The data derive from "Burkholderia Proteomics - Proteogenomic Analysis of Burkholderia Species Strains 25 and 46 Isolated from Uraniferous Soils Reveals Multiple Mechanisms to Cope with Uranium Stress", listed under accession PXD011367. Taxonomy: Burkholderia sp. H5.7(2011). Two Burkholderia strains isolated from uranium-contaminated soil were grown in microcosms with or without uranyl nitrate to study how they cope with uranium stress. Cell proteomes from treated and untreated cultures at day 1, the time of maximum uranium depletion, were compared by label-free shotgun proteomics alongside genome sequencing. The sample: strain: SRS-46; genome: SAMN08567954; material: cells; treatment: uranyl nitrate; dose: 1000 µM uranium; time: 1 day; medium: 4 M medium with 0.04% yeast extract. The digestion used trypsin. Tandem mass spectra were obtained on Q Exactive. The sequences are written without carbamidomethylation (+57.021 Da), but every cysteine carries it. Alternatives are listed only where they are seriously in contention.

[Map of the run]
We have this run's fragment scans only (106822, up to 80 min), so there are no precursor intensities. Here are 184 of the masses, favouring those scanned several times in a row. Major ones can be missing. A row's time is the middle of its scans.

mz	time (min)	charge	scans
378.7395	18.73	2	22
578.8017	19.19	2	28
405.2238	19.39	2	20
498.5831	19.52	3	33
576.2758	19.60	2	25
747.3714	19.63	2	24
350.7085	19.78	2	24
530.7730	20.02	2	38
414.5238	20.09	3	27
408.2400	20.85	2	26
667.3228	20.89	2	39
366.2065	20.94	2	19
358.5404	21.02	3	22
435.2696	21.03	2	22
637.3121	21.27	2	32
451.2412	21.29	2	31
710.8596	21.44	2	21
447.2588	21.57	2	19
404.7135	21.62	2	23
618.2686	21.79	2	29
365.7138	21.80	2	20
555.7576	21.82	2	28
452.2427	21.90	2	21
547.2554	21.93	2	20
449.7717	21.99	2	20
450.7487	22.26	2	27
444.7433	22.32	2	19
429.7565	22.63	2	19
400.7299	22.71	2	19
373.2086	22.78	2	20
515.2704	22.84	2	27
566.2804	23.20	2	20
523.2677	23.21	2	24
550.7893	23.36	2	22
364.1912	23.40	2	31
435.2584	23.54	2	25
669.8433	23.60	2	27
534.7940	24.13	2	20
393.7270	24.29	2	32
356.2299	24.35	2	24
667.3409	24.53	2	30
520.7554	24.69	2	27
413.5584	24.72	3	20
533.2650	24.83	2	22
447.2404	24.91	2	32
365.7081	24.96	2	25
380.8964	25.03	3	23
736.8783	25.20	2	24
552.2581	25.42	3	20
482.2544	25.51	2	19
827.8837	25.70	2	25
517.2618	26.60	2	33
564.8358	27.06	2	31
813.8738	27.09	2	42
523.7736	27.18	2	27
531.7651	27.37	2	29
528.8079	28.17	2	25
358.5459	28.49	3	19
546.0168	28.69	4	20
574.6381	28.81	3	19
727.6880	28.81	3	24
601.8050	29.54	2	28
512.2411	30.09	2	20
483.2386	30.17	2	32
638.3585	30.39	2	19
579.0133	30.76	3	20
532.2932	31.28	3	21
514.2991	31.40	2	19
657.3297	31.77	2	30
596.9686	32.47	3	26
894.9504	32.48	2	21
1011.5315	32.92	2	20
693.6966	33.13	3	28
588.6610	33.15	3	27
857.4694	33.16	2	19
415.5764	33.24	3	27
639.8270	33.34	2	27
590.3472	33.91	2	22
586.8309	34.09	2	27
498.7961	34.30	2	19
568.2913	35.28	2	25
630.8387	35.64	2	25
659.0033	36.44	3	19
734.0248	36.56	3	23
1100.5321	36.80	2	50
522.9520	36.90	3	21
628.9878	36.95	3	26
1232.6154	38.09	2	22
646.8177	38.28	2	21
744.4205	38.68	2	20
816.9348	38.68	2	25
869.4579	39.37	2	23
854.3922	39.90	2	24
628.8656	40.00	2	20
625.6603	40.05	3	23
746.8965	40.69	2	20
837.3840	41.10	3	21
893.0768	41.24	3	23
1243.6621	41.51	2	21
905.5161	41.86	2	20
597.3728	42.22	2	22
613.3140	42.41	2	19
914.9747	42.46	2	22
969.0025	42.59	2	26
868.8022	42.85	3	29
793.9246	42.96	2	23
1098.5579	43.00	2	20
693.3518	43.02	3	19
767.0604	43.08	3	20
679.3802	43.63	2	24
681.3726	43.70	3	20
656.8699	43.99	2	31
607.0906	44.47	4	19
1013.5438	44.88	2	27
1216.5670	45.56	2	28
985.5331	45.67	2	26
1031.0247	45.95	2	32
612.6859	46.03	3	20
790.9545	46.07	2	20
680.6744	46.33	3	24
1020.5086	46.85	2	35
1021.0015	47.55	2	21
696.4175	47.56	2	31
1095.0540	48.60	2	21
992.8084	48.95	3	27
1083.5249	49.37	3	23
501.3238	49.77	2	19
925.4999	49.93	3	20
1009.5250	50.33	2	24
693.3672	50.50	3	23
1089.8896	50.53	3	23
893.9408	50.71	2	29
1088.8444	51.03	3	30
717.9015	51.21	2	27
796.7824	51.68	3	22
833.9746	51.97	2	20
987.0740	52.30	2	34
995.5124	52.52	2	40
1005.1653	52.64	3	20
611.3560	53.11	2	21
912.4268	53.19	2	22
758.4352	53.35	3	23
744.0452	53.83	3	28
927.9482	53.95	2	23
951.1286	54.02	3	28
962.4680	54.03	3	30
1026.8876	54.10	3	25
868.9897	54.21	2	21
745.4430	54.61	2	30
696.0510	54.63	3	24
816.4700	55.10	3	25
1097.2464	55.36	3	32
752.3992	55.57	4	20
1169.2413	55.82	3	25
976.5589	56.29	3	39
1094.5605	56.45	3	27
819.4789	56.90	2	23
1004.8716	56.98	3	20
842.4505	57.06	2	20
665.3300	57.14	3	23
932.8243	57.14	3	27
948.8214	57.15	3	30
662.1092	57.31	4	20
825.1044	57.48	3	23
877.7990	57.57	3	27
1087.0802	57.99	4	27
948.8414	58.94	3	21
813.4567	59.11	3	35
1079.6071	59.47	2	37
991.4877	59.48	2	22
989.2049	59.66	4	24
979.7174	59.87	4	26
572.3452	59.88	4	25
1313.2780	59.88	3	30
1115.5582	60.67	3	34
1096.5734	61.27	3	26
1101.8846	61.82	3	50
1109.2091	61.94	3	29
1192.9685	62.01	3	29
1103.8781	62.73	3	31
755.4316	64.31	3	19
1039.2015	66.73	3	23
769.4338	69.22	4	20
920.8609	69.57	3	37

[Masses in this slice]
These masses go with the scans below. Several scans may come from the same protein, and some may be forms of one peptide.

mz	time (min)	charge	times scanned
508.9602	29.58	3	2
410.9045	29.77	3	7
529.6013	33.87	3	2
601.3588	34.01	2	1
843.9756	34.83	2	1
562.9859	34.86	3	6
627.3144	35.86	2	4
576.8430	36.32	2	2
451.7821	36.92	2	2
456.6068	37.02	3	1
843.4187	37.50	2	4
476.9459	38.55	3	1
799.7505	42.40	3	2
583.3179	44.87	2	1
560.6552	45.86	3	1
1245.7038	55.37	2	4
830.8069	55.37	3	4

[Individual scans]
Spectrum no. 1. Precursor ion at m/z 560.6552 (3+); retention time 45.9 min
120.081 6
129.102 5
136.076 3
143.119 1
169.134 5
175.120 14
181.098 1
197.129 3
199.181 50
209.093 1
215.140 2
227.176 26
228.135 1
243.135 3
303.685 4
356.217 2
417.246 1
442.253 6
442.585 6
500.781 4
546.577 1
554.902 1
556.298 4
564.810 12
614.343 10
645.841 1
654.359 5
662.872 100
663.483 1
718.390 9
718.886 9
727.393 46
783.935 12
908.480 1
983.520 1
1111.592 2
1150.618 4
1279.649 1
Candidates, best first:
* LLEPVQNALREIER (0.99)
Fragment annotation:
120.081 6 ?
129.102 5 ?
136.076 3 ?
143.119 1 ?
169.134 5 int(PV-28)
175.120 14 y1
181.098 1 ?
197.129 3 int(PV)
199.181 50 a2
209.093 1 ?
215.140 2 int(LE-28)
227.176 26 b2
228.135 1 int(VQ)
243.135 3 int(LE)
303.685 4 ?
356.217 2 b3
417.246 1 y3
442.253 6 y11(3+)
442.585 6 y11(3+) 13C
500.781 4 y8(2+)
546.577 1 ?
554.902 1 ?
556.298 4 y9-17(2+)
564.810 12 y9(2+)
614.343 10 y10(2+)
645.841 1 ?
654.359 5 y11-17(2+)
662.872 100 y11(2+)
663.483 1 ?
718.390 9 y12-18(2+)
718.886 9 y12-17(2+)
727.393 46 y12(2+)
783.935 12 y13(2+)
908.480 1 ?
983.520 1 y8-17
1111.592 2 y9-17
1150.618 4 ?
1279.649 1 ?

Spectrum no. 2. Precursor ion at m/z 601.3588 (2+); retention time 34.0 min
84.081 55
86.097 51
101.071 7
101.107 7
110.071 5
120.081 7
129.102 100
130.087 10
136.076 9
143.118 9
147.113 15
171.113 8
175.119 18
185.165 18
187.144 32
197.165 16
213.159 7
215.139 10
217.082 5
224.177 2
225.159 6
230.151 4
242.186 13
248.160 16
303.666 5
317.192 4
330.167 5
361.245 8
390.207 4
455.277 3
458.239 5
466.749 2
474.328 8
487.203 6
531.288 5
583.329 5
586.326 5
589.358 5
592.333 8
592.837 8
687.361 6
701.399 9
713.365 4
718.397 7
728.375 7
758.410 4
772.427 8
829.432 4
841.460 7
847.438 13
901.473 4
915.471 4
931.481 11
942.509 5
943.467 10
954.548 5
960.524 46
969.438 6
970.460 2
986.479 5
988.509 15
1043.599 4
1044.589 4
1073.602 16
Candidates, best first:
* KILEEDILTK (0.99)
Fragment annotation:
84.081 55 K-17 immonium
86.097 51 L/I immonium
101.071 7 ?
101.107 7 a1
110.071 5 ?
120.081 7 ?
129.102 100 y1-18
130.087 10 y1-17
136.076 9 ?
143.118 9 ?
147.113 15 y1
171.113 8 ?
175.119 18 ?
185.165 18 ?
187.144 32 ?
197.165 16 ?
213.159 7 ?
215.139 10 ?
217.082 5 ?
224.177 2 b2-18
225.159 6 b2-17
230.151 4 y2-18
242.186 13 b2
248.160 16 y2
303.666 5 ?
317.192 4 ?
330.167 5 ?
361.245 8 y3
390.207 4 ?
455.277 3 ?
458.239 5 ?
466.749 2 ?
474.328 8 y4
487.203 6 int(LEED)
531.288 5 ?
583.329 5 ?
586.326 5 ?
589.358 5 y5
592.333 8 ?
592.837 8 parent-17(2+)
687.361 6 ?
701.399 9 ?
713.365 4 ?
718.397 7 y6
728.375 7 b6
758.410 4 ?
772.427 8 ?
829.432 4 y7-18
841.460 7 b7
847.438 13 y7
901.473 4 ?
915.471 4 ?
931.481 11 ?
942.509 5 y8-18
943.467 10 ?
954.548 5 b8
960.524 46 y8
969.438 6 ?
970.460 2 ?
986.479 5 ?
988.509 15 ?
1043.599 4 ?
1044.589 4 ?
1073.602 16 y9

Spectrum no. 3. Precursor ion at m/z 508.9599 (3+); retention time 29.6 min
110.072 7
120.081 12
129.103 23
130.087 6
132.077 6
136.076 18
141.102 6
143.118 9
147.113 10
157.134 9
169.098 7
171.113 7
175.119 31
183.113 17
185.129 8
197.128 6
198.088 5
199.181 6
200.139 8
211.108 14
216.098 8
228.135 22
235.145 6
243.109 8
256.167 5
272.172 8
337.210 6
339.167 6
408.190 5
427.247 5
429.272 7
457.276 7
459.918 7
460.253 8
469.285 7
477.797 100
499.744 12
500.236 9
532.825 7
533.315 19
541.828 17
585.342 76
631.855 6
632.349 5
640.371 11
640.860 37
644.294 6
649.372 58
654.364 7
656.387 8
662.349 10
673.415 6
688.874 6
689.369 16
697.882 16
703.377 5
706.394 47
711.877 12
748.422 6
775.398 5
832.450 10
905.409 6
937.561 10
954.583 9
Candidates, best first:
* LNQSQPAISAALRR (0.99)
Fragment annotation:
110.072 7 ?
120.081 12 ?
129.103 23 ?
130.087 6 ?
132.077 6 ?
136.076 18 ?
141.102 6 int(PA-28)
143.118 9 ?
147.113 10 ?
157.134 9 int(AI-28)
169.098 7 int(PA)
171.113 7 ?
175.119 31 y1
183.113 17 ?
185.129 8 int(AI)
197.128 6 ?
198.088 5 int(QS-18)
199.181 6 ?
200.139 8 a2
211.108 14 b2-17
216.098 8 int(QS)
228.135 22 b2
235.145 6 ?
243.109 8 int(NQ)
256.167 5 int(AAL)
272.172 8 ?
337.210 6 y6(2+)
339.167 6 b3-17
408.190 5 ?
427.247 5 ?
429.272 7 y8(2+)
457.276 7 ?
459.918 7 ?
460.253 8 ?
469.285 7 y9-17(2+)
477.797 100 y9(2+)
499.744 12 ?
500.236 9 ?
532.825 7 y10-18(2+)
533.315 19 y10-17(2+)
541.828 17 y10(2+)
585.342 76 y11(2+)
631.855 6 ?
632.349 5 ?
640.371 11 y12-18(2+)
640.860 37 y12-17(2+)
644.294 6 ?
649.372 58 y12(2+)
654.364 7 ?
656.387 8 y6-17
662.349 10 ?
673.415 6 y6
688.874 6 ?
689.369 16 ?
697.882 16 y13-17(2+)
703.377 5 ?
706.394 47 y13(2+)
711.877 12 ?
748.422 6 ?
775.398 5 ?
832.450 10 ?
905.409 6 ?
937.561 10 y9-17
954.583 9 y9

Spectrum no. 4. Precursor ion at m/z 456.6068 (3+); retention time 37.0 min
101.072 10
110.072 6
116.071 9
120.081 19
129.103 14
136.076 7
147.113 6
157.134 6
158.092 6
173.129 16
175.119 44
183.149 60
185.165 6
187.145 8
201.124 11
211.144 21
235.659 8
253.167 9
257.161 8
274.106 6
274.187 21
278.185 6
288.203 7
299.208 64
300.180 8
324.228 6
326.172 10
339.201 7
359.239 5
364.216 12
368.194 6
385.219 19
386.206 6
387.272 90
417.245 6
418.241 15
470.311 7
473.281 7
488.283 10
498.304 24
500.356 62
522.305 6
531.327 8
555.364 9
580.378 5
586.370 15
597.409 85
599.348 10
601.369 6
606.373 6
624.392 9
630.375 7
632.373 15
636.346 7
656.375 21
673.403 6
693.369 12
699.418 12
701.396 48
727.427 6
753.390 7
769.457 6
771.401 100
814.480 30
Candidates, best first:
* LRDITGDPLLVR (0.99)
Fragment annotation:
101.072 10 ?
110.072 6 ?
116.071 9 ?
120.081 19 ?
129.103 14 ?
136.076 7 ?
147.113 6 ?
157.134 6 ?
158.092 6 y1-17
173.129 16 ?
175.119 44 y1
183.149 60 int(PL-28)
185.165 6 ?
187.145 8 ?
201.124 11 ?
211.144 21 int(PL)
235.659 8 ?
253.167 9 b2-17
257.161 8 y2-17
274.106 6 int(TGD)
274.187 21 y2
278.185 6 ?
288.203 7 ?
299.208 64 y5(2+)
300.180 8 b5(2+)
324.228 6 int(PLL)
326.172 10 int(DPL)
339.201 7 ?
359.239 5 ?
364.216 12 ?
368.194 6 b3-17
385.219 19 b3
386.206 6 b7(2+)
387.272 90 y3
417.245 6 ?
418.241 15 ?
470.311 7 a4
473.281 7 ?
488.283 10 ?
498.304 24 b4
500.356 62 y4
522.305 6 ?
531.327 8 ?
555.364 9 ?
580.378 5 y5-17
586.370 15 ?
597.409 85 y5
599.348 10 b5
601.369 6 ?
606.373 6 ?
624.392 9 ?
630.375 7 ?
632.373 15 ?
636.346 7 ?
656.375 21 b6
673.403 6 ?
693.369 12 ?
699.418 12 ?
701.396 48 ?
727.427 6 ?
753.390 7 b7-18
769.457 6 y7
771.401 100 b7
814.480 30 ?

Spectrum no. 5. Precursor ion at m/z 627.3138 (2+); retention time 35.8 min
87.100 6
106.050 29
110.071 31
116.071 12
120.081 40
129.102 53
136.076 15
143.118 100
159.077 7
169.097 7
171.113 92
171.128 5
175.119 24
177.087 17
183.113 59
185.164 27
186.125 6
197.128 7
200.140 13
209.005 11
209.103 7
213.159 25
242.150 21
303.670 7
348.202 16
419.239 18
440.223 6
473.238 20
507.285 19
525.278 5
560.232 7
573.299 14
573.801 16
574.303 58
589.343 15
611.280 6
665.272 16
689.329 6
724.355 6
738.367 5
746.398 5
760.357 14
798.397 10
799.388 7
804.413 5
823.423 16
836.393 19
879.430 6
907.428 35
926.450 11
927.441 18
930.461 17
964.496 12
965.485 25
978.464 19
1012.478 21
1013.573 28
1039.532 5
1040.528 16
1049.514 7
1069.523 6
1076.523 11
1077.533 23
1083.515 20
Candidates, best first:
* AVAPLHPEDFAS (0.99)
Fragment annotation:
87.100 6 ?
106.050 29 y1
110.071 31 H immonium
116.071 12 ?
120.081 40 F immonium
129.102 53 ?
136.076 15 ?
143.118 100 a2
159.077 7 y2-18
169.097 7 ?
171.113 92 b2
171.128 5 ?
175.119 24 ?
177.087 17 y2
183.113 59 ?
185.164 27 ?
186.125 6 ?
197.128 7 ?
200.140 13 ?
209.005 11 ?
209.103 7 ?
213.159 25 ?
242.150 21 b3
303.670 7 ?
348.202 16 int(PLH)
419.239 18 int(APLH)
440.223 6 ?
473.238 20 ?
507.285 19 ?
525.278 5 ?
560.232 7 int(PEDFA)
573.299 14 ?
573.801 16 ?
574.303 58 ?
589.343 15 b6
611.280 6 ?
665.272 16 y6
689.329 6 int(PLHPED)
724.355 6 ?
738.367 5 ?
746.398 5 ?
760.357 14 ?
798.397 10 ?
799.388 7 ?
804.413 5 ?
823.423 16 ?
836.393 19 ?
879.430 6 ?
907.428 35 ?
926.450 11 ?
927.441 18 ?
930.461 17 b9
964.496 12 ?
965.485 25 ?
978.464 19 ?
1012.478 21 y9
1013.573 28 ?
1039.532 5 ?
1040.528 16 ?
1049.514 7 ?
1069.523 6 ?
1076.523 11 ?
1077.533 23 b10
1083.515 20 y10

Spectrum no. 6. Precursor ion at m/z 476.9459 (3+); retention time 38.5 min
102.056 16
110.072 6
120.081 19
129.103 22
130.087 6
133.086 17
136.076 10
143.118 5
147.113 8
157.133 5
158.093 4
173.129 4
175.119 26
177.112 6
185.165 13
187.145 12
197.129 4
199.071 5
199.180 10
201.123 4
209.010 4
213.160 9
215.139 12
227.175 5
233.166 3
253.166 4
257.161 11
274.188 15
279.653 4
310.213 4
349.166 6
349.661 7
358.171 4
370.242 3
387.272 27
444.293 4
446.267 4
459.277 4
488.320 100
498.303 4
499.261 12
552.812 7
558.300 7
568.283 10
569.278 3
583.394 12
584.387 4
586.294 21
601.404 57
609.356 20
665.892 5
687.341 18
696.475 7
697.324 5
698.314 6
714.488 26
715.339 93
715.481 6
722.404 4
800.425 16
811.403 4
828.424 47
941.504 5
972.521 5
Candidates, best first:
* IRDNSELLTLVR (0.99)
Fragment annotation:
102.056 16 E immonium
110.072 6 ?
120.081 19 ?
129.103 22 ?
130.087 6 ?
133.086 17 ?
136.076 10 ?
143.118 5 ?
147.113 8 ?
157.133 5 ?
158.093 4 y1-17
173.129 4 ?
175.119 26 y1
177.112 6 ?
185.165 13 int(LV-28)
187.145 12 int(LT-28)
197.129 4 int(LT-18)
199.071 5 ?
199.180 10 int(LL-28)
201.123 4 ?
209.010 4 ?
213.160 9 int(LV)
215.139 12 int(LT)
227.175 5 int(LL)
233.166 3 ?
253.166 4 b2-17
257.161 11 y2-17
274.188 15 y2
279.653 4 ?
310.213 4 ?
349.166 6 b6-18(2+)
349.661 7 b6-17(2+)
358.171 4 b6(2+)
370.242 3 y3-17
387.272 27 y3
444.293 4 ?
446.267 4 ?
459.277 4 ?
488.320 100 y4
498.303 4 ?
499.261 12 b4
552.812 7 ?
558.300 7 a5
568.283 10 b5-18
569.278 3 ?
583.394 12 y5-18
584.387 4 ?
586.294 21 b5
601.404 57 y5
609.356 20 ?
665.892 5 ?
687.341 18 a6
696.475 7 y6-18
697.324 5 b6-18
698.314 6 b6-17
714.488 26 y6
715.339 93 b6
715.481 6 ?
722.404 4 ?
800.425 16 a7
811.403 4 b7-17
828.424 47 b7
941.504 5 b8
972.521 5 ?

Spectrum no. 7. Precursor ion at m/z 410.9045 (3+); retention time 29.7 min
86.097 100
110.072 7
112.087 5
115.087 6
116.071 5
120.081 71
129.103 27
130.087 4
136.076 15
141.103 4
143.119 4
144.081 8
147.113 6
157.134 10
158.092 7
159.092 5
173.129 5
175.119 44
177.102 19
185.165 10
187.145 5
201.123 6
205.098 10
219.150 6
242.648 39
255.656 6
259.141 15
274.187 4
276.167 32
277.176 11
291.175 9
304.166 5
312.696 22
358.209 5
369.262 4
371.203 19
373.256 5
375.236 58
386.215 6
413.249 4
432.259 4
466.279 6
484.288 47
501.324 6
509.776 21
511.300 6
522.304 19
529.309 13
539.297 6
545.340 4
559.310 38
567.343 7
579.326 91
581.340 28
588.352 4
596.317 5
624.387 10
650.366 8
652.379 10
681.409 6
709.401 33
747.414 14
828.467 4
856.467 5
Candidates, best first:
* IVRDPAGFVTR (0.99)
Fragment annotation:
86.097 100 L/I immonium
110.072 7 ?
112.087 5 R-17 immonium
115.087 6 ?
116.071 5 ?
120.081 71 F immonium
129.103 27 ?
130.087 4 ?
136.076 15 ?
141.103 4 ?
143.119 4 ?
144.081 8 ?
147.113 6 ?
157.134 10 ?
158.092 7 y1-17
159.092 5 ?
173.129 5 int(VT-28)
175.119 44 y1
177.102 19 int(GF-28)
185.165 10 a2
187.145 5 ?
201.123 6 int(VT)
205.098 10 int(GF)
219.150 6 ?
242.648 39 b4(2+)
255.656 6 ?
259.141 15 y2-17
274.187 4 ?
276.167 32 y2
277.176 11 ?
291.175 9 b5(2+)
304.166 5 int(GFV)
312.696 22 ?
358.209 5 y3-17
369.262 4 b3
371.203 19 int(VRD)
373.256 5 ?
375.236 58 y3
386.215 6 ?
413.249 4 ?
432.259 4 ?
466.279 6 b4-18
484.288 47 b4
501.324 6 ?
509.776 21 y9(2+)
511.300 6 ?
522.304 19 y4
529.309 13 ?
539.297 6 ?
545.340 4 ?
559.310 38 y10(2+)
567.343 7 ?
579.326 91 y5
581.340 28 b5
588.352 4 ?
596.317 5 ?
624.387 10 a6
650.366 8 y6
652.379 10 b6
681.409 6 a7
709.401 33 b7
747.414 14 y7
828.467 4 ?
856.467 5 b8

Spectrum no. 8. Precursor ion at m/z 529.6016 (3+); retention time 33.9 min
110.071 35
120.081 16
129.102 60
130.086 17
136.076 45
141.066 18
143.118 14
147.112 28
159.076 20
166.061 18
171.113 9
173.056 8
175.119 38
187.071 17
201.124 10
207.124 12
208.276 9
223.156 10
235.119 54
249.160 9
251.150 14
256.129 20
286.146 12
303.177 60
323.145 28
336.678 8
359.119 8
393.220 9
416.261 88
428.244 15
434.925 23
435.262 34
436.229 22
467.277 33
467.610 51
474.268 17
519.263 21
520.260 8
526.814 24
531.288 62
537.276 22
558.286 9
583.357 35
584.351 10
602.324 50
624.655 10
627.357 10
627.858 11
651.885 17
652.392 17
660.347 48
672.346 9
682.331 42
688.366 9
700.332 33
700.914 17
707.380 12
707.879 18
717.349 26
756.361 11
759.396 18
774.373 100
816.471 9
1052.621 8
Candidates, best first:
* ANHLTYIGDADIGAR (0.99)
Fragment annotation:
110.071 35 H immonium
120.081 16 ?
129.102 60 ?
130.086 17 ?
136.076 45 Y immonium
141.066 18 ?
143.118 14 int(IG-28)
147.112 28 ?
159.076 20 int(DA-28)
166.061 18 ?
171.113 9 int(IG)
173.056 8 int(GD)
175.119 38 y1
187.071 17 int(DA)
201.124 10 ?
207.124 12 ?
208.276 9 ?
223.156 10 int(HL-28)
235.119 54 ?
249.160 9 ?
251.150 14 int(HL)
256.129 20 ?
286.146 12 ?
303.177 60 y3
323.145 28 b3
336.678 8 ?
359.119 8 int(GDAD)
393.220 9 ?
416.261 88 y4
428.244 15 ?
434.925 23 ?
435.262 34 ?
436.229 22 b4
467.277 33 ?
467.610 51 ?
474.268 17 ?
519.263 21 b5-18
520.260 8 ?
526.814 24 ?
531.288 62 y5
537.276 22 b5
558.286 9 ?
583.357 35 ?
584.351 10 ?
602.324 50 y6
624.655 10 ?
627.357 10 ?
627.858 11 ?
651.885 17 ?
652.392 17 ?
660.347 48 ?
672.346 9 ?
682.331 42 b6-18
688.366 9 ?
700.332 33 ?
700.914 17 ?
707.380 12 ?
707.879 18 ?
717.349 26 y7
756.361 11 y8-18
759.396 18 ?
774.373 100 y8
816.471 9 ?
1052.621 8 ?

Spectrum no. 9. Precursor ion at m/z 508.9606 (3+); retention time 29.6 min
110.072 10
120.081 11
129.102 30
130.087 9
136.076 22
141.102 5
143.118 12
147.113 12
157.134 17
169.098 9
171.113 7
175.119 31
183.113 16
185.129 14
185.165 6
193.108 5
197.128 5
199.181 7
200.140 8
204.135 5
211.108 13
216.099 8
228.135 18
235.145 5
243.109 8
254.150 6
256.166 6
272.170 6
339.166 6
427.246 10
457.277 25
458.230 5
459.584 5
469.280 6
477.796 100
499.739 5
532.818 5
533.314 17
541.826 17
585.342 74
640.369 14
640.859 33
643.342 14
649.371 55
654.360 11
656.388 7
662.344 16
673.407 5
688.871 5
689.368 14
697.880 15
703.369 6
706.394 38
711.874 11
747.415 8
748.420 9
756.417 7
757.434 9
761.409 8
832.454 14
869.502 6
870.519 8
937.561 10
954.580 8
The same precursor as scan 3 and at about the same time. Shared peaks include that scan's y1, y6, y9, y9(2+), y10(2+), y11(2+), y12(2+) and y13(2+).
Candidates, best first:
* LNQSQPAISAALRR (0.99)
Fragment annotation:
110.072 10 ?
120.081 11 ?
129.102 30 ?
130.087 9 ?
136.076 22 ?
141.102 5 int(PA-28)
143.118 12 ?
147.113 12 ?
157.134 17 int(AI-28)
169.098 9 int(PA)
171.113 7 ?
175.119 31 y1
183.113 16 ?
185.129 14 int(AI)
185.165 6 ?
193.108 5 ?
197.128 5 ?
199.181 7 ?
200.140 8 a2
204.135 5 ?
211.108 13 b2-17
216.099 8 int(QS)
228.135 18 b2
235.145 5 ?
243.109 8 int(NQ)
254.150 6 ?
256.166 6 int(AAL)
272.170 6 ?
339.166 6 b3-17
427.246 10 ?
457.277 25 ?
458.230 5 ?
459.584 5 ?
469.280 6 y9-17(2+)
477.796 100 y9(2+)
499.739 5 ?
532.818 5 y10-18(2+)
533.314 17 y10-17(2+)
541.826 17 y10(2+)
585.342 74 y11(2+)
640.369 14 y12-18(2+)
640.859 33 y12-17(2+)
643.342 14 ?
649.371 55 y12(2+)
654.360 11 ?
656.388 7 y6-17
662.344 16 ?
673.407 5 y6
688.871 5 ?
689.368 14 ?
697.880 15 y13-17(2+)
703.369 6 ?
706.394 38 y13(2+)
711.874 11 ?
747.415 8 ?
748.420 9 ?
756.417 7 ?
757.434 9 ?
761.409 8 ?
832.454 14 ?
869.502 6 ?
870.519 8 ?
937.561 10 y9-17
954.580 8 y9

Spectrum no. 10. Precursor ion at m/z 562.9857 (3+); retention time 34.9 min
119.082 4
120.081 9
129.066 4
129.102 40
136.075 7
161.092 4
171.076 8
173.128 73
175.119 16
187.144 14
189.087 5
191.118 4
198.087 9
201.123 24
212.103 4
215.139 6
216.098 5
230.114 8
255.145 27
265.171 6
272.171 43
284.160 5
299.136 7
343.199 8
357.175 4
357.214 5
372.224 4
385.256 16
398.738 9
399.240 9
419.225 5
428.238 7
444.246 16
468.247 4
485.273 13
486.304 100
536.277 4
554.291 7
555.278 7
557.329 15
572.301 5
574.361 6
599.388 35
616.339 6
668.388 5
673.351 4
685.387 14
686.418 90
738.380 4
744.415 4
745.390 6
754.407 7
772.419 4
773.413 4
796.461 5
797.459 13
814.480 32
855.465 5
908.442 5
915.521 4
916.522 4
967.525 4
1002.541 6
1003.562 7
Candidates, best first:
* SIKDIQSTQSITIPR (0.99)
Fragment annotation:
119.082 4 ?
120.081 9 ?
129.066 4 ?
129.102 40 ?
136.075 7 ?
161.092 4 int(ST-28)
171.076 8 int(ST-18)
173.128 73 a2
175.119 16 y1
187.144 14 int(IT-28)
189.087 5 int(ST)
191.118 4 ?
198.087 9 int(QS-18)
201.123 24 b2
212.103 4 int(TQ-18)
215.139 6 int(IT)
216.098 5 int(QS)
230.114 8 int(TQ)
255.145 27 y2-17
265.171 6 ?
272.171 43 y2
284.160 5 ?
299.136 7 ?
343.199 8 b6(2+)
357.175 4 int(DIQ)
357.214 5 int(IKD)
372.224 4 ?
385.256 16 y3
398.738 9 y7-18(2+)
399.240 9 ?
419.225 5 ?
428.238 7 ?
444.246 16 b4
468.247 4 ?
485.273 13 int(KDIQ)
486.304 100 y4
536.277 4 ?
554.291 7 ?
555.278 7 ?
557.329 15 b5
572.301 5 ?
574.361 6 ?
599.388 35 y5
616.339 6 ?
668.388 5 ?
673.351 4 ?
685.387 14 b6
686.418 90 y6
738.380 4 ?
744.415 4 ?
745.390 6 ?
754.407 7 b7-18
772.419 4 b7
773.413 4 ?
796.461 5 y7-18
797.459 13 y7-17
814.480 32 y7
855.465 5 b8-18
908.442 5 ?
915.521 4 y8
916.522 4 y8 13C
967.525 4 ?
1002.541 6 ?
1003.562 7 ?

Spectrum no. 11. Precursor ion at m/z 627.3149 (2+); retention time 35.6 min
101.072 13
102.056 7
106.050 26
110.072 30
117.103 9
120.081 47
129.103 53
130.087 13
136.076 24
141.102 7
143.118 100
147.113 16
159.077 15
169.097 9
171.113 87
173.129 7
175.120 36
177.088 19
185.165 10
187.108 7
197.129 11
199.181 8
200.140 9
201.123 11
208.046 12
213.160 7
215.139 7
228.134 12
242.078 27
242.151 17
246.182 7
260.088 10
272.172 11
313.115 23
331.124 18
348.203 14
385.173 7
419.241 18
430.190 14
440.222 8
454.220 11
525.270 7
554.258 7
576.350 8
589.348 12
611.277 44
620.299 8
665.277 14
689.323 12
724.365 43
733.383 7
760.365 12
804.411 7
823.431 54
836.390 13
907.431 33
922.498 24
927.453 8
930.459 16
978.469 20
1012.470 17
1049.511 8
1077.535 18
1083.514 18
Same precursor as scan 5 and at about the same time. Recurring here: scan 5's b3, b6, b10, y1, y2, y6, y9 and y10.
Candidates, best first:
* AVAPLHPEDFAS (0.99)
Fragment annotation:
101.072 13 ?
102.056 7 E immonium
106.050 26 y1
110.072 30 H immonium
117.103 9 ?
120.081 47 F immonium
129.103 53 ?
130.087 13 ?
136.076 24 ?
141.102 7 ?
143.118 100 a2
147.113 16 ?
159.077 15 y2-18
169.097 9 ?
171.113 87 b2
173.129 7 ?
175.120 36 ?
177.088 19 y2
185.165 10 ?
187.108 7 ?
197.129 11 ?
199.181 8 ?
200.140 9 ?
201.123 11 ?
208.046 12 ?
213.160 7 ?
215.139 7 ?
228.134 12 ?
242.078 27 ?
242.151 17 b3
246.182 7 ?
260.088 10 ?
272.172 11 ?
313.115 23 ?
331.124 18 ?
348.203 14 int(PLH)
385.173 7 ?
419.241 18 int(APLH)
430.190 14 ?
440.222 8 ?
454.220 11 ?
525.270 7 ?
554.258 7 ?
576.350 8 ?
589.348 12 b6
611.277 44 ?
620.299 8 ?
665.277 14 y6
689.323 12 int(PLHPED)
724.365 43 ?
733.383 7 ?
760.365 12 ?
804.411 7 ?
823.431 54 ?
836.390 13 ?
907.431 33 ?
922.498 24 ?
927.453 8 ?
930.459 16 ?
978.469 20 ?
1012.470 17 y9
1049.511 8 ?
1077.535 18 b10
1083.514 18 y10

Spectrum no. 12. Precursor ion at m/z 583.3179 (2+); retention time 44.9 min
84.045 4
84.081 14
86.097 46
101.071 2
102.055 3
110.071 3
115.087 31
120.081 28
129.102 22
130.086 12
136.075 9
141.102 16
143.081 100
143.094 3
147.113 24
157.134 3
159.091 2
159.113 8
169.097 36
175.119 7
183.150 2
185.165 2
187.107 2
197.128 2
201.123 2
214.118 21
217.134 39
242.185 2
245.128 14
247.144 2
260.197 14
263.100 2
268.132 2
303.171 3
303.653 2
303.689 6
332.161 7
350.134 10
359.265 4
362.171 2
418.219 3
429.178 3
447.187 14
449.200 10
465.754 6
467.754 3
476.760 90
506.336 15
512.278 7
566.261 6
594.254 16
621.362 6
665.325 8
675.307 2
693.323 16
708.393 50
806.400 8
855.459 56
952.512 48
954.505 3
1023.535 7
Candidates, best first:
* AAAPFSDFVLK (0.99)
Fragment annotation:
84.045 4 ?
84.081 14 K-17 immonium
86.097 46 L/I immonium
101.071 2 ?
102.055 3 ?
110.071 3 ?
115.087 31 a2
120.081 28 F immonium
129.102 22 y1-18
130.086 12 y1-17
136.075 9 ?
141.102 16 int(AP-28)
143.081 100 b2
143.094 3 ?
147.113 24 y1
157.134 3 ?
159.091 2 ?
159.113 8 ?
169.097 36 int(AP)
175.119 7 ?
183.150 2 ?
185.165 2 ?
187.107 2 ?
197.128 2 ?
201.123 2 ?
214.118 21 b3
217.134 39 int(PF-28)
242.185 2 y2-18
245.128 14 int(PF)
247.144 2 int(FV)
260.197 14 y2
263.100 2 int(DF)
268.132 2 ?
303.171 3 ?
303.653 2 ?
303.689 6 ?
332.161 7 int(PFS)
350.134 10 int(FSD)
359.265 4 y3
362.171 2 int(DFV)
418.219 3 ?
429.178 3 ?
447.187 14 int(PFSD)
449.200 10 int(SDFV)
465.754 6 ?
467.754 3 y8-18(2+)
476.760 90 y8(2+)
506.336 15 y4
512.278 7 y9(2+)
566.261 6 ?
594.254 16 int(PFSDF)
621.362 6 y5
665.325 8 ?
675.307 2 ?
693.323 16 int(PFSDFV)
708.393 50 y6
806.400 8 ?
855.459 56 y7
952.512 48 y8
954.505 3 ?
1023.535 7 ?

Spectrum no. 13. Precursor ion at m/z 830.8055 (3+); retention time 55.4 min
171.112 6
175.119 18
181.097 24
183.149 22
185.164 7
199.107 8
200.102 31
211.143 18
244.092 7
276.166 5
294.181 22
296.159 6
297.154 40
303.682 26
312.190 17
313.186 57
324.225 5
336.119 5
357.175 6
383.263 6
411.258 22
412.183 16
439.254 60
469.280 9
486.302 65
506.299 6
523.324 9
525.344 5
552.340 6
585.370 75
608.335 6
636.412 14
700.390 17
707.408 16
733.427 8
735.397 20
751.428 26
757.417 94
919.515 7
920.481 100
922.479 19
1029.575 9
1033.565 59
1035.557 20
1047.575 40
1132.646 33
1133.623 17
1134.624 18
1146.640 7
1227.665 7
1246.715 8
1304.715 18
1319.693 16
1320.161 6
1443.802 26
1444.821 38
Candidates, best first:
* QALPLLDPAQPTLVLYGDVPLTR (0.99)
Fragment annotation:
171.112 6 int(PT-28)
175.119 18 y1
181.097 24 int(PT-18)
183.149 22 int(LP-28)
185.164 7 ?
199.107 8 int(PT)
200.102 31 b2
211.143 18 int(LP)
244.092 7 ?
276.166 5 y2
294.181 22 int(PTL-18)
296.159 6 b3-17
297.154 40 int(PAQ)
303.682 26 ?
312.190 17 int(PTL)
313.186 57 b3
324.225 5 int(LPL)
336.119 5 int(YGD)
357.175 6 ?
383.263 6 ?
411.258 22 int(PTLV)
412.183 16 int(DPAQ)
439.254 60 int(PLLD)
469.280 9 y4-17
486.302 65 y4
506.299 6 b5-17
523.324 9 b5
525.344 5 ?
552.340 6 ?
585.370 75 y5
608.335 6 int(PAQPTL)
636.412 14 b6
700.390 17 y6
707.408 16 ?
733.427 8 b7-18
735.397 20 ?
751.428 26 b7
757.417 94 y7
919.515 7 b9
920.481 100 y8
922.479 19 ?
1029.575 9 b10-18
1033.565 59 y9
1035.557 20 ?
1047.575 40 b10
1132.646 33 y10
1133.623 17 ?
1134.624 18 ?
1146.640 7 ?
1227.665 7 b12-18
1246.715 8 ?
1304.715 18 ?
1319.693 16 ?
1320.161 6 ?
1443.802 26 y13
1444.821 38 ?

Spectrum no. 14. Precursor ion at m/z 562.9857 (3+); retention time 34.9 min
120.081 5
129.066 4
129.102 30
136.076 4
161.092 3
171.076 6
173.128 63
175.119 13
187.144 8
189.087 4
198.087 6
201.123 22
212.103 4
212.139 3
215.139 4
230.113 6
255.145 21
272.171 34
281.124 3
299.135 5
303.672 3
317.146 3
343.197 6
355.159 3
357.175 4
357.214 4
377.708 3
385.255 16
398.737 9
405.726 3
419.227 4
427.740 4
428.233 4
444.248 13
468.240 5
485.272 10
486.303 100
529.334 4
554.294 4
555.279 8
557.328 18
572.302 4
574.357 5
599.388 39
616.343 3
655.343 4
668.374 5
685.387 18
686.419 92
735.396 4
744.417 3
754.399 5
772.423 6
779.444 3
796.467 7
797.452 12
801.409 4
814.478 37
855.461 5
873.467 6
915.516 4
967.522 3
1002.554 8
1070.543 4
The same precursor as scan 10 and at about the same time. The peaks in common include scan 10's y1, y2, y3, y4, y5, y6, y7 and y8.
Candidates, best first:
* SIKDIQSTQSITIPR (0.99)
Fragment annotation:
120.081 5 ?
129.066 4 ?
129.102 30 ?
136.076 4 ?
161.092 3 int(ST-28)
171.076 6 int(ST-18)
173.128 63 a2
175.119 13 y1
187.144 8 int(IT-28)
189.087 4 int(ST)
198.087 6 ?
201.123 22 b2
212.103 4 int(TQ-18)
212.139 3 ?
215.139 4 int(IT)
230.113 6 int(TQ)
255.145 21 y2-17
272.171 34 y2
281.124 3 ?
299.135 5 int(QST-18)
303.672 3 ?
317.146 3 int(QST)
343.197 6 b6(2+)
355.159 3 ?
357.175 4 int(DIQ)
357.214 4 int(IKD)
377.708 3 b7-18(2+)
385.255 16 y3
398.737 9 y7-18(2+)
405.726 3 ?
419.227 4 ?
427.740 4 ?
428.233 4 b8-18(2+)
444.248 13 b4
468.240 5 ?
485.272 10 int(KDIQ)
486.303 100 y4
529.334 4 a5
554.294 4 ?
555.279 8 ?
557.328 18 b5
572.302 4 ?
574.357 5 ?
599.388 39 y5
616.343 3 ?
655.343 4 ?
668.374 5 ?
685.387 18 b6
686.419 92 y6
735.396 4 y13-17(2+)
744.417 3 ?
754.399 5 ?
772.423 6 b7
779.444 3 ?
796.467 7 y7-18
797.452 12 y7-17
801.409 4 ?
814.478 37 y7
855.461 5 b8-18
873.467 6 b8
915.516 4 y8
967.522 3 ?
1002.554 8 y9
1070.543 4 b10-18

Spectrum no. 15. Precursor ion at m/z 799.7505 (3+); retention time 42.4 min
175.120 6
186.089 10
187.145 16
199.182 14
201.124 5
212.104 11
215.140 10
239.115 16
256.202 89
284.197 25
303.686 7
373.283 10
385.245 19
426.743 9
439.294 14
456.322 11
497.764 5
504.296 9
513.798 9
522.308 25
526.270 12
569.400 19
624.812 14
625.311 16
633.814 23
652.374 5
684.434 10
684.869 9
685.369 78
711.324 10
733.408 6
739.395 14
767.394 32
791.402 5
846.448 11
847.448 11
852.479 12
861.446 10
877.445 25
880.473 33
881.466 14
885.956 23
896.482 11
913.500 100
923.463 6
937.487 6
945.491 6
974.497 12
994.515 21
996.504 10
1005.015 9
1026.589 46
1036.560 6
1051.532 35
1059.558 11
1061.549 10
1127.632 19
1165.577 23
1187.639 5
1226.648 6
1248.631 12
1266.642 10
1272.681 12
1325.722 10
Candidates, best first: no confident match

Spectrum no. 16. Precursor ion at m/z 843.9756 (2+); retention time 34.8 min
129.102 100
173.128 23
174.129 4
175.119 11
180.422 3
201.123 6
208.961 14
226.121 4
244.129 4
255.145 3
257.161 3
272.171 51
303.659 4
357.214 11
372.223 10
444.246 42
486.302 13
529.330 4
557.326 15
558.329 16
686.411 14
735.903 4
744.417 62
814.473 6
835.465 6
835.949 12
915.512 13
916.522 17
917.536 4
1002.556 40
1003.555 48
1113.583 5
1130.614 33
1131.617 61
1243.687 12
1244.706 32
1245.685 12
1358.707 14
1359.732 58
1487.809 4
The same neutral mass as scan 10, at another charge and at about the same time. Recurring here: that scan's b4, b5, y1, y2, y4, y6, y7 and y8.
Candidates, best first:
* SIKDIQSTQSITIPR (0.99)
Fragment annotation:
129.102 100 ?
173.128 23 a2
174.129 4 ?
175.119 11 y1
180.422 3 ?
201.123 6 b2
208.961 14 ?
226.121 4 ?
244.129 4 ?
255.145 3 y2-17
257.161 3 ?
272.171 51 y2
303.659 4 ?
357.214 11 int(IKD)
372.223 10 ?
444.246 42 b4
486.302 13 y4
529.330 4 a5
557.326 15 b5
558.329 16 ?
686.411 14 y6
735.903 4 ?
744.417 62 ?
814.473 6 y7
835.465 6 parent-17(2+)
835.949 12 ?
915.512 13 y8
916.522 17 ?
917.536 4 ?
1002.556 40 y9
1003.555 48 y9 13C
1113.583 5 y10-17
1130.614 33 y10
1131.617 61 ?
1243.687 12 y11
1244.706 32 ?
1245.685 12 ?
1358.707 14 y12
1359.732 58 ?
1487.809 4 ?

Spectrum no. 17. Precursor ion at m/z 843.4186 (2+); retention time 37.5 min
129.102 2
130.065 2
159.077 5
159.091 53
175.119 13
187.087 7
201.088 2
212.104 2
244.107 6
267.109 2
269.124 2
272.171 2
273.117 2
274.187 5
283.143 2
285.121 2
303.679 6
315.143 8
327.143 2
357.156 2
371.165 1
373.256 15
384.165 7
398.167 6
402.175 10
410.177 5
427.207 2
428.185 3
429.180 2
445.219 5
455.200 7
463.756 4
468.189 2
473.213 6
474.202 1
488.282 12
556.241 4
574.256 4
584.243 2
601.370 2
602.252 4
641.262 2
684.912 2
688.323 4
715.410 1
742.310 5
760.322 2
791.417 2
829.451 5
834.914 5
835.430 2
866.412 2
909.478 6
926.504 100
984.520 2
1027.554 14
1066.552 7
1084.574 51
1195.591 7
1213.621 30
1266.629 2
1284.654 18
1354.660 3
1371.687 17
Candidates, best first:
* AGWSAEGTPNNIDVVR (0.99)
Fragment annotation:
129.102 2 ?
130.065 2 ?
159.077 5 int(SA)
159.091 53 W immonium
175.119 13 y1
187.087 7 ?
201.088 2 int(AE)
212.104 2 int(PN)
244.107 6 int(GW)
267.109 2 ?
269.124 2 ?
272.171 2 ?
273.117 2 ?
274.187 5 y2
283.143 2 ?
285.121 2 ?
303.679 6 ?
315.143 8 b3
327.143 2 ?
357.156 2 ?
371.165 1 ?
373.256 15 y3
384.165 7 b4-18
398.167 6 ?
402.175 10 b4
410.177 5 ?
427.207 2 ?
428.185 3 ?
429.180 2 ?
445.219 5 a5
455.200 7 b5-18
463.756 4 y8(2+)
468.189 2 ?
473.213 6 b5
474.202 1 int(WSAE)
488.282 12 y4
556.241 4 ?
574.256 4 ?
584.243 2 b6-18
601.370 2 y5
602.252 4 b6
641.262 2 b7-18
684.912 2 ?
688.323 4 ?
715.410 1 y6
742.310 5 b8-18
760.322 2 b8
791.417 2 ?
829.451 5 y7
834.914 5 ?
835.430 2 ?
866.412 2 ?
909.478 6 y8-17
926.504 100 y8
984.520 2 ?
1027.554 14 y9
1066.552 7 y10-18
1084.574 51 y10
1195.591 7 y11-18
1213.621 30 y11
1266.629 2 y12-18
1284.654 18 y12
1354.660 3 y13-17
1371.687 17 y13

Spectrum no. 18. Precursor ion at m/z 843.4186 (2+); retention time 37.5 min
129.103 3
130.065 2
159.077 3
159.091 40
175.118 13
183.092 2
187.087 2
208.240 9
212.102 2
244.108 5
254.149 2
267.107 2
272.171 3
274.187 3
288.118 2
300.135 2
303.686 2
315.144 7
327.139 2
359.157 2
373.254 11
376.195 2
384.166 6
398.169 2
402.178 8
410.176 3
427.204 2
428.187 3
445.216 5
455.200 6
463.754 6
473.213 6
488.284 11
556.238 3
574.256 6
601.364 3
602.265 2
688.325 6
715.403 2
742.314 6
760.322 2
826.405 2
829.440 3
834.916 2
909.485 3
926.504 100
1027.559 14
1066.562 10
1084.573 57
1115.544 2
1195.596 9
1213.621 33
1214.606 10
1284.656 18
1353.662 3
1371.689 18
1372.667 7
The same precursor as scan 17 and at about the same time. The peaks in common include scan 17's y7, y8, y8(2+), y9, y10, y11, y12 and y13.
Candidates, best first:
* AGWSAEGTPNNIDVVR (0.99)
Fragment annotation:
129.103 3 ?
130.065 2 ?
159.077 3 int(SA)
159.091 40 W immonium
175.118 13 y1
183.092 2 ?
187.087 2 ?
208.240 9 ?
212.102 2 int(PN)
244.108 5 int(GW)
254.149 2 ?
267.107 2 ?
272.171 3 ?
274.187 3 y2
288.118 2 int(SAE)
300.135 2 ?
303.686 2 ?
315.144 7 b3
327.139 2 ?
359.157 2 int(AEGT)
373.254 11 y3
376.195 2 ?
384.166 6 b4-18
398.169 2 ?
402.178 8 b4
410.176 3 ?
427.204 2 ?
428.187 3 ?
445.216 5 a5
455.200 6 b5-18
463.754 6 y8(2+)
473.213 6 b5
488.284 11 y4
556.238 3 ?
574.256 6 ?
601.364 3 y5
602.265 2 b6
688.325 6 ?
715.403 2 y6
742.314 6 b8-18
760.322 2 b8
826.405 2 ?
829.440 3 y7
834.916 2 parent-17(2+)
909.485 3 y8-17
926.504 100 y8
1027.559 14 y9
1066.562 10 y10-18
1084.573 57 y10
1115.544 2 ?
1195.596 9 y11-18
1213.621 33 y11
1214.606 10 ?
1284.656 18 y12
1353.662 3 y13-18
1371.689 18 y13
1372.667 7 ?

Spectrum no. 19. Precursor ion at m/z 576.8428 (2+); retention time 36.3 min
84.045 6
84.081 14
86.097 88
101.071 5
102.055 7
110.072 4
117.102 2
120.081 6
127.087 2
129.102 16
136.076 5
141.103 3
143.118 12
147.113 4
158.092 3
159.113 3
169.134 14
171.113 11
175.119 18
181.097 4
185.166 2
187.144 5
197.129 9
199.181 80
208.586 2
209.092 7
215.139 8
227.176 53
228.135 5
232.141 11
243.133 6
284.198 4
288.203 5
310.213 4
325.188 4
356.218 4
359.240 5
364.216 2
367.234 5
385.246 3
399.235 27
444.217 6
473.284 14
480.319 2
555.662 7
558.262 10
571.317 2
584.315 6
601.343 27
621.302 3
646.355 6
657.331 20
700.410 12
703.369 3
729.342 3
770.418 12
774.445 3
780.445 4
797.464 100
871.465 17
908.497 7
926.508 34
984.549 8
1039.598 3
Relative to scan 1, the neutral mass is about 527.27 Da lighter. Shared peaks include that scan's b2, b3 and y1. Shifted by that mass, divided by the ion's charge: scan 1's y11(2+) to 399.235 (y7(2+) here).
Candidates, best first:
* LLEPVQNALR (0.99)
Fragment annotation:
84.045 6 E-18 immonium
84.081 14 ?
86.097 88 L/I immonium
101.071 5 Q immonium
102.055 7 E immonium
110.072 4 ?
117.102 2 ?
120.081 6 ?
127.087 2 ?
129.102 16 ?
136.076 5 ?
141.103 3 ?
143.118 12 ?
147.113 4 ?
158.092 3 y1-17
159.113 3 ?
169.134 14 int(PV-28)
171.113 11 ?
175.119 18 y1
181.097 4 ?
185.166 2 ?
187.144 5 ?
197.129 9 int(PV)
199.181 80 a2
208.586 2 ?
209.092 7 ?
215.139 8 int(LE-28)
227.176 53 b2
228.135 5 int(VQ)
232.141 11 ?
243.133 6 int(LE)
284.198 4 ?
288.203 5 y2
310.213 4 ?
325.188 4 int(PVQ)
356.218 4 b3
359.240 5 y3
364.216 2 ?
367.234 5 ?
385.246 3 ?
399.235 27 y7(2+)
444.217 6 ?
473.284 14 y4
480.319 2 ?
555.662 7 ?
558.262 10 ?
571.317 2 ?
584.315 6 y5-17
601.343 27 y5
621.302 3 ?
646.355 6 ?
657.331 20 ?
700.410 12 y6
703.369 3 ?
729.342 3 ?
770.418 12 ?
774.445 3 ?
780.445 4 y7-17
797.464 100 y7
871.465 17 ?
908.497 7 y8-18
926.508 34 y8
984.549 8 ?
1039.598 3 y9

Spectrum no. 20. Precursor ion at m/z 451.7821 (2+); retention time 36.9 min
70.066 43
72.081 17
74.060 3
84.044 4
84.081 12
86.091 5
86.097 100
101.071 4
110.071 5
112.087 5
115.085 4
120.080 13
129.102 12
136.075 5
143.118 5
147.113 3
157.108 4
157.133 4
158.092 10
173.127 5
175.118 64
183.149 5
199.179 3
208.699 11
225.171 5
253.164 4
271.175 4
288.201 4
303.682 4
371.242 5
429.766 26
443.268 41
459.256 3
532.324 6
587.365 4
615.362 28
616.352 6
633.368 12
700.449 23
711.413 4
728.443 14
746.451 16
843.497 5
Candidates, best first:
* RLTPFLR (0.98)
Fragment annotation:
70.066 43 P immonium
72.081 17 ?
74.060 3 T immonium
84.044 4 ?
84.081 12 ?
86.091 5 ?
86.097 100 L/I immonium
101.071 4 ?
110.071 5 ?
112.087 5 R-17 immonium
115.085 4 ?
120.080 13 F immonium
129.102 12 ?
136.075 5 ?
143.118 5 ?
147.113 3 ?
157.108 4 y1-18
157.133 4 ?
158.092 10 y1-17
173.127 5 ?
175.118 64 y1
183.149 5 ?
199.179 3 ?
208.699 11 ?
225.171 5 ?
253.164 4 b2-17
271.175 4 y2-17
288.201 4 y2
303.682 4 ?
371.242 5 b3
429.766 26 ?
443.268 41 parent-17(2+)
459.256 3 int(LTPF)
532.324 6 y4
587.365 4 a5
615.362 28 b5
616.352 6 y5-17
633.368 12 y5
700.449 23 a6
711.413 4 b6-17
728.443 14 b6
746.451 16 y6
843.497 5 ?

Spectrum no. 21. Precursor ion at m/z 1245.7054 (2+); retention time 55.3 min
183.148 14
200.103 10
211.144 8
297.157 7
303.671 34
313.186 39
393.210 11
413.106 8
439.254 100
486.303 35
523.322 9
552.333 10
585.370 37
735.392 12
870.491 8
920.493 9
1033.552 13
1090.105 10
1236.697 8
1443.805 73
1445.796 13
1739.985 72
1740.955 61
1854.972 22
The same neutral mass as scan 13, in a different charge state and at about the same time. Shared peaks include that scan's b2, b3, b5, y4, y5, y8, y9 and y13.
Candidates, best first:
* QALPLLDPAQPTLVLYGDVPLTR (0.90)
Fragment annotation:
183.148 14 int(LP-28)
200.103 10 b2
211.144 8 int(LP)
297.157 7 int(PAQ)
303.671 34 ?
313.186 39 b3
393.210 11 b4-17
413.106 8 ?
439.254 100 int(PLLD)
486.303 35 y4
523.322 9 b5
552.333 10 ?
585.370 37 y5
735.392 12 ?
870.491 8 y16(2+)
920.493 9 y8
1033.552 13 y9
1090.105 10 ?
1236.697 8 parent-18(2+)
1443.805 73 y13
1445.796 13 ?
1739.985 72 y16
1740.955 61 ?
1854.972 22 y17

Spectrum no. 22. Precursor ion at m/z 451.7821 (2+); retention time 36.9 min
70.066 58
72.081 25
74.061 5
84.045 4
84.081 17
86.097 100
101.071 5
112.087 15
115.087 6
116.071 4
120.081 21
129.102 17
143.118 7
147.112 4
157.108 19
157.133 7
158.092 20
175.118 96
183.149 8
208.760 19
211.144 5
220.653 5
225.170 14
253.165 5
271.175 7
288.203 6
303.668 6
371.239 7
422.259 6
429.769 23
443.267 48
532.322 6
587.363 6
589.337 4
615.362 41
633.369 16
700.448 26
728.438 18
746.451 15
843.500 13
The same precursor as scan 20 and at about the same time. The peaks in common include scan 20's b3, b5, b6, y1, y2, y4, y5 and y6.
Candidates, best first:
* RLTPFLR (0.98)
Fragment annotation:
70.066 58 P immonium
72.081 25 ?
74.061 5 T immonium
84.045 4 ?
84.081 17 ?
86.097 100 L/I immonium
101.071 5 ?
112.087 15 R-17 immonium
115.087 6 ?
116.071 4 ?
120.081 21 F immonium
129.102 17 ?
143.118 7 ?
147.112 4 ?
157.108 19 y1-18
157.133 7 ?
158.092 20 y1-17
175.118 96 y1
183.149 8 ?
208.760 19 ?
211.144 5 ?
220.653 5 ?
225.170 14 ?
253.165 5 b2-17
271.175 7 y2-17
288.203 6 y2
303.668 6 ?
371.239 7 b3
422.259 6 ?
429.769 23 ?
443.267 48 parent-17(2+)
532.322 6 y4
587.363 6 a5
589.337 4 ?
615.362 41 b5
633.369 16 y5
700.448 26 a6
728.438 18 b6
746.451 15 y6
843.500 13 ?

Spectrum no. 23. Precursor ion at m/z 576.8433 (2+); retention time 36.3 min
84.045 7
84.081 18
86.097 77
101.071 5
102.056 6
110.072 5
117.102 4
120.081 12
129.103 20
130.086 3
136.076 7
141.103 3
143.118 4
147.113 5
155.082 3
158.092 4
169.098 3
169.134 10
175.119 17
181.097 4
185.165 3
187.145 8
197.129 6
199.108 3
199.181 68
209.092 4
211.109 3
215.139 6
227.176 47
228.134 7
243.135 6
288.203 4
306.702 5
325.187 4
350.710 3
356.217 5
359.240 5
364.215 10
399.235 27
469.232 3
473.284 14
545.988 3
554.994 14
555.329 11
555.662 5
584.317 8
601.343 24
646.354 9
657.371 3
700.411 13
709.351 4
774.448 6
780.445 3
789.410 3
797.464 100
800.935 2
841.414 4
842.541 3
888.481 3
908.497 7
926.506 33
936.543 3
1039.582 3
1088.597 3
The same precursor as scan 19 and at about the same time. The peaks in common include scan 19's y3, y4, y5, y6, y7, y7(2+), y8 and y9.
Candidates, best first:
* LLEPVQNALR (0.99)
Fragment annotation:
84.045 7 E-18 immonium
84.081 18 ?
86.097 77 L/I immonium
101.071 5 Q immonium
102.056 6 E immonium
110.072 5 ?
117.102 4 ?
120.081 12 ?
129.103 20 ?
130.086 3 ?
136.076 7 ?
141.103 3 ?
143.118 4 ?
147.113 5 ?
155.082 3 ?
158.092 4 y1-17
169.098 3 ?
169.134 10 int(PV-28)
175.119 17 y1
181.097 4 ?
185.165 3 ?
187.145 8 ?
197.129 6 int(PV)
199.108 3 ?
199.181 68 a2
209.092 4 ?
211.109 3 ?
215.139 6 int(LE-28)
227.176 47 b2
228.134 7 int(VQ)
243.135 6 int(LE)
288.203 4 y2
306.702 5 ?
325.187 4 int(PVQ)
350.710 3 y6(2+)
356.217 5 b3
359.240 5 y3
364.215 10 ?
399.235 27 y7(2+)
469.232 3 ?
473.284 14 y4
545.988 3 ?
554.994 14 ?
555.329 11 ?
555.662 5 ?
584.317 8 y5-17
601.343 24 y5
646.354 9 ?
657.371 3 ?
700.411 13 y6
709.351 4 ?
774.448 6 ?
780.445 3 ?
789.410 3 ?
797.464 100 y7
800.935 2 ?
841.414 4 ?
842.541 3 ?
888.481 3 ?
908.497 7 y8-18
926.506 33 y8
936.543 3 ?
1039.582 3 y9
1088.597 3 ?

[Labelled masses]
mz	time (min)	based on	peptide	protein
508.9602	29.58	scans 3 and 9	LNQSQPAISAALRR	LysR family transcriptional regulator (A0A107C8Z6)
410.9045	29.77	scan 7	IVRDPAGFVTR	Uncharacterized protein (A0A108CEU9)
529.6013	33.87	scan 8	ANHLTYIGDADIGAR	Uncharacterized protein (A0A108CEU9)
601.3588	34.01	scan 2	KILEEDILTK	UPF0229 protein DM43_3557 (A0AA89CII4)
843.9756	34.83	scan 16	SIKDIQSTQSITIPR	UPF0229 protein DM43_3557 (A0AA89CII4)
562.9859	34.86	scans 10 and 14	SIKDIQSTQSITIPR	UPF0229 protein DM43_3557 (A0AA89CII4)
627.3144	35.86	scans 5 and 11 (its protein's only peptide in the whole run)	AVAPLHPEDFAS	a variant or close relative of RND transporter MFP subunit (A0A107EH29) (rests on one peptide)
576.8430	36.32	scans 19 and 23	LLEPVQNALR	LysR family transcriptional regulator (A0A107C8Z6)
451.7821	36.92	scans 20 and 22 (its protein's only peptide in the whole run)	RLTPFLR	Shikimate dehydrogenase (NADP(+)) (A0AAE8T7D1) (rests on one peptide)
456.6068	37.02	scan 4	LRDITGDPLLVR	LysR family transcriptional regulator (A0A107C8Z6)
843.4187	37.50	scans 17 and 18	AGWSAEGTPNNIDVVR	UPF0229 protein DM43_3557 (A0AA89CII4)
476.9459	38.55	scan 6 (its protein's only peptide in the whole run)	IRDNSELLTLVR	Peptidase M19 (A0A0J6A8E8) (rests on one peptide)
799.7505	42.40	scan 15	not assigned	-
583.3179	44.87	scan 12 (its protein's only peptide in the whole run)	AAAPFSDFVLK	Sugar ABC transporter substrate-binding protein (A0A8I1B083) (rests on one peptide)
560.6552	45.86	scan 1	LLEPVQNALREIER	LysR family transcriptional regulator (A0A107C8Z6)
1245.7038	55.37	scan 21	QALPLLDPAQPTLVLYGDVPLTR	Uncharacterized protein (A0A108CEU9)
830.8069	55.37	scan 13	QALPLLDPAQPTLVLYGDVPLTR	Uncharacterized protein (A0A108CEU9)

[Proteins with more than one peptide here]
- Scans 1, 3, 4, 9, 19 and 23: 4 peptides of LysR family transcriptional regulator (BGV66_22545, A0A107C8Z6, Burkholderia ubonensis). These scans cover residues 32-57 and 71-84 of its 309 residues.
- Scans 2, 10, 14, 16, 17 and 18: 3 peptides of UPF0229 protein DM43_3557 (DM43_3557, A0AA89CII4, Burkholderia cepacia). These scans cover residues 43-57, 151-166 and 357-366 of its 422 residues.
- Scans 7, 8, 13 and 21: 3 peptides of Uncharacterized protein (WM16_16375, A0A108CEU9, Burkholderia ubonensis). These scans cover residues 87-109, 141-151 and 361-375 of its 457 residues.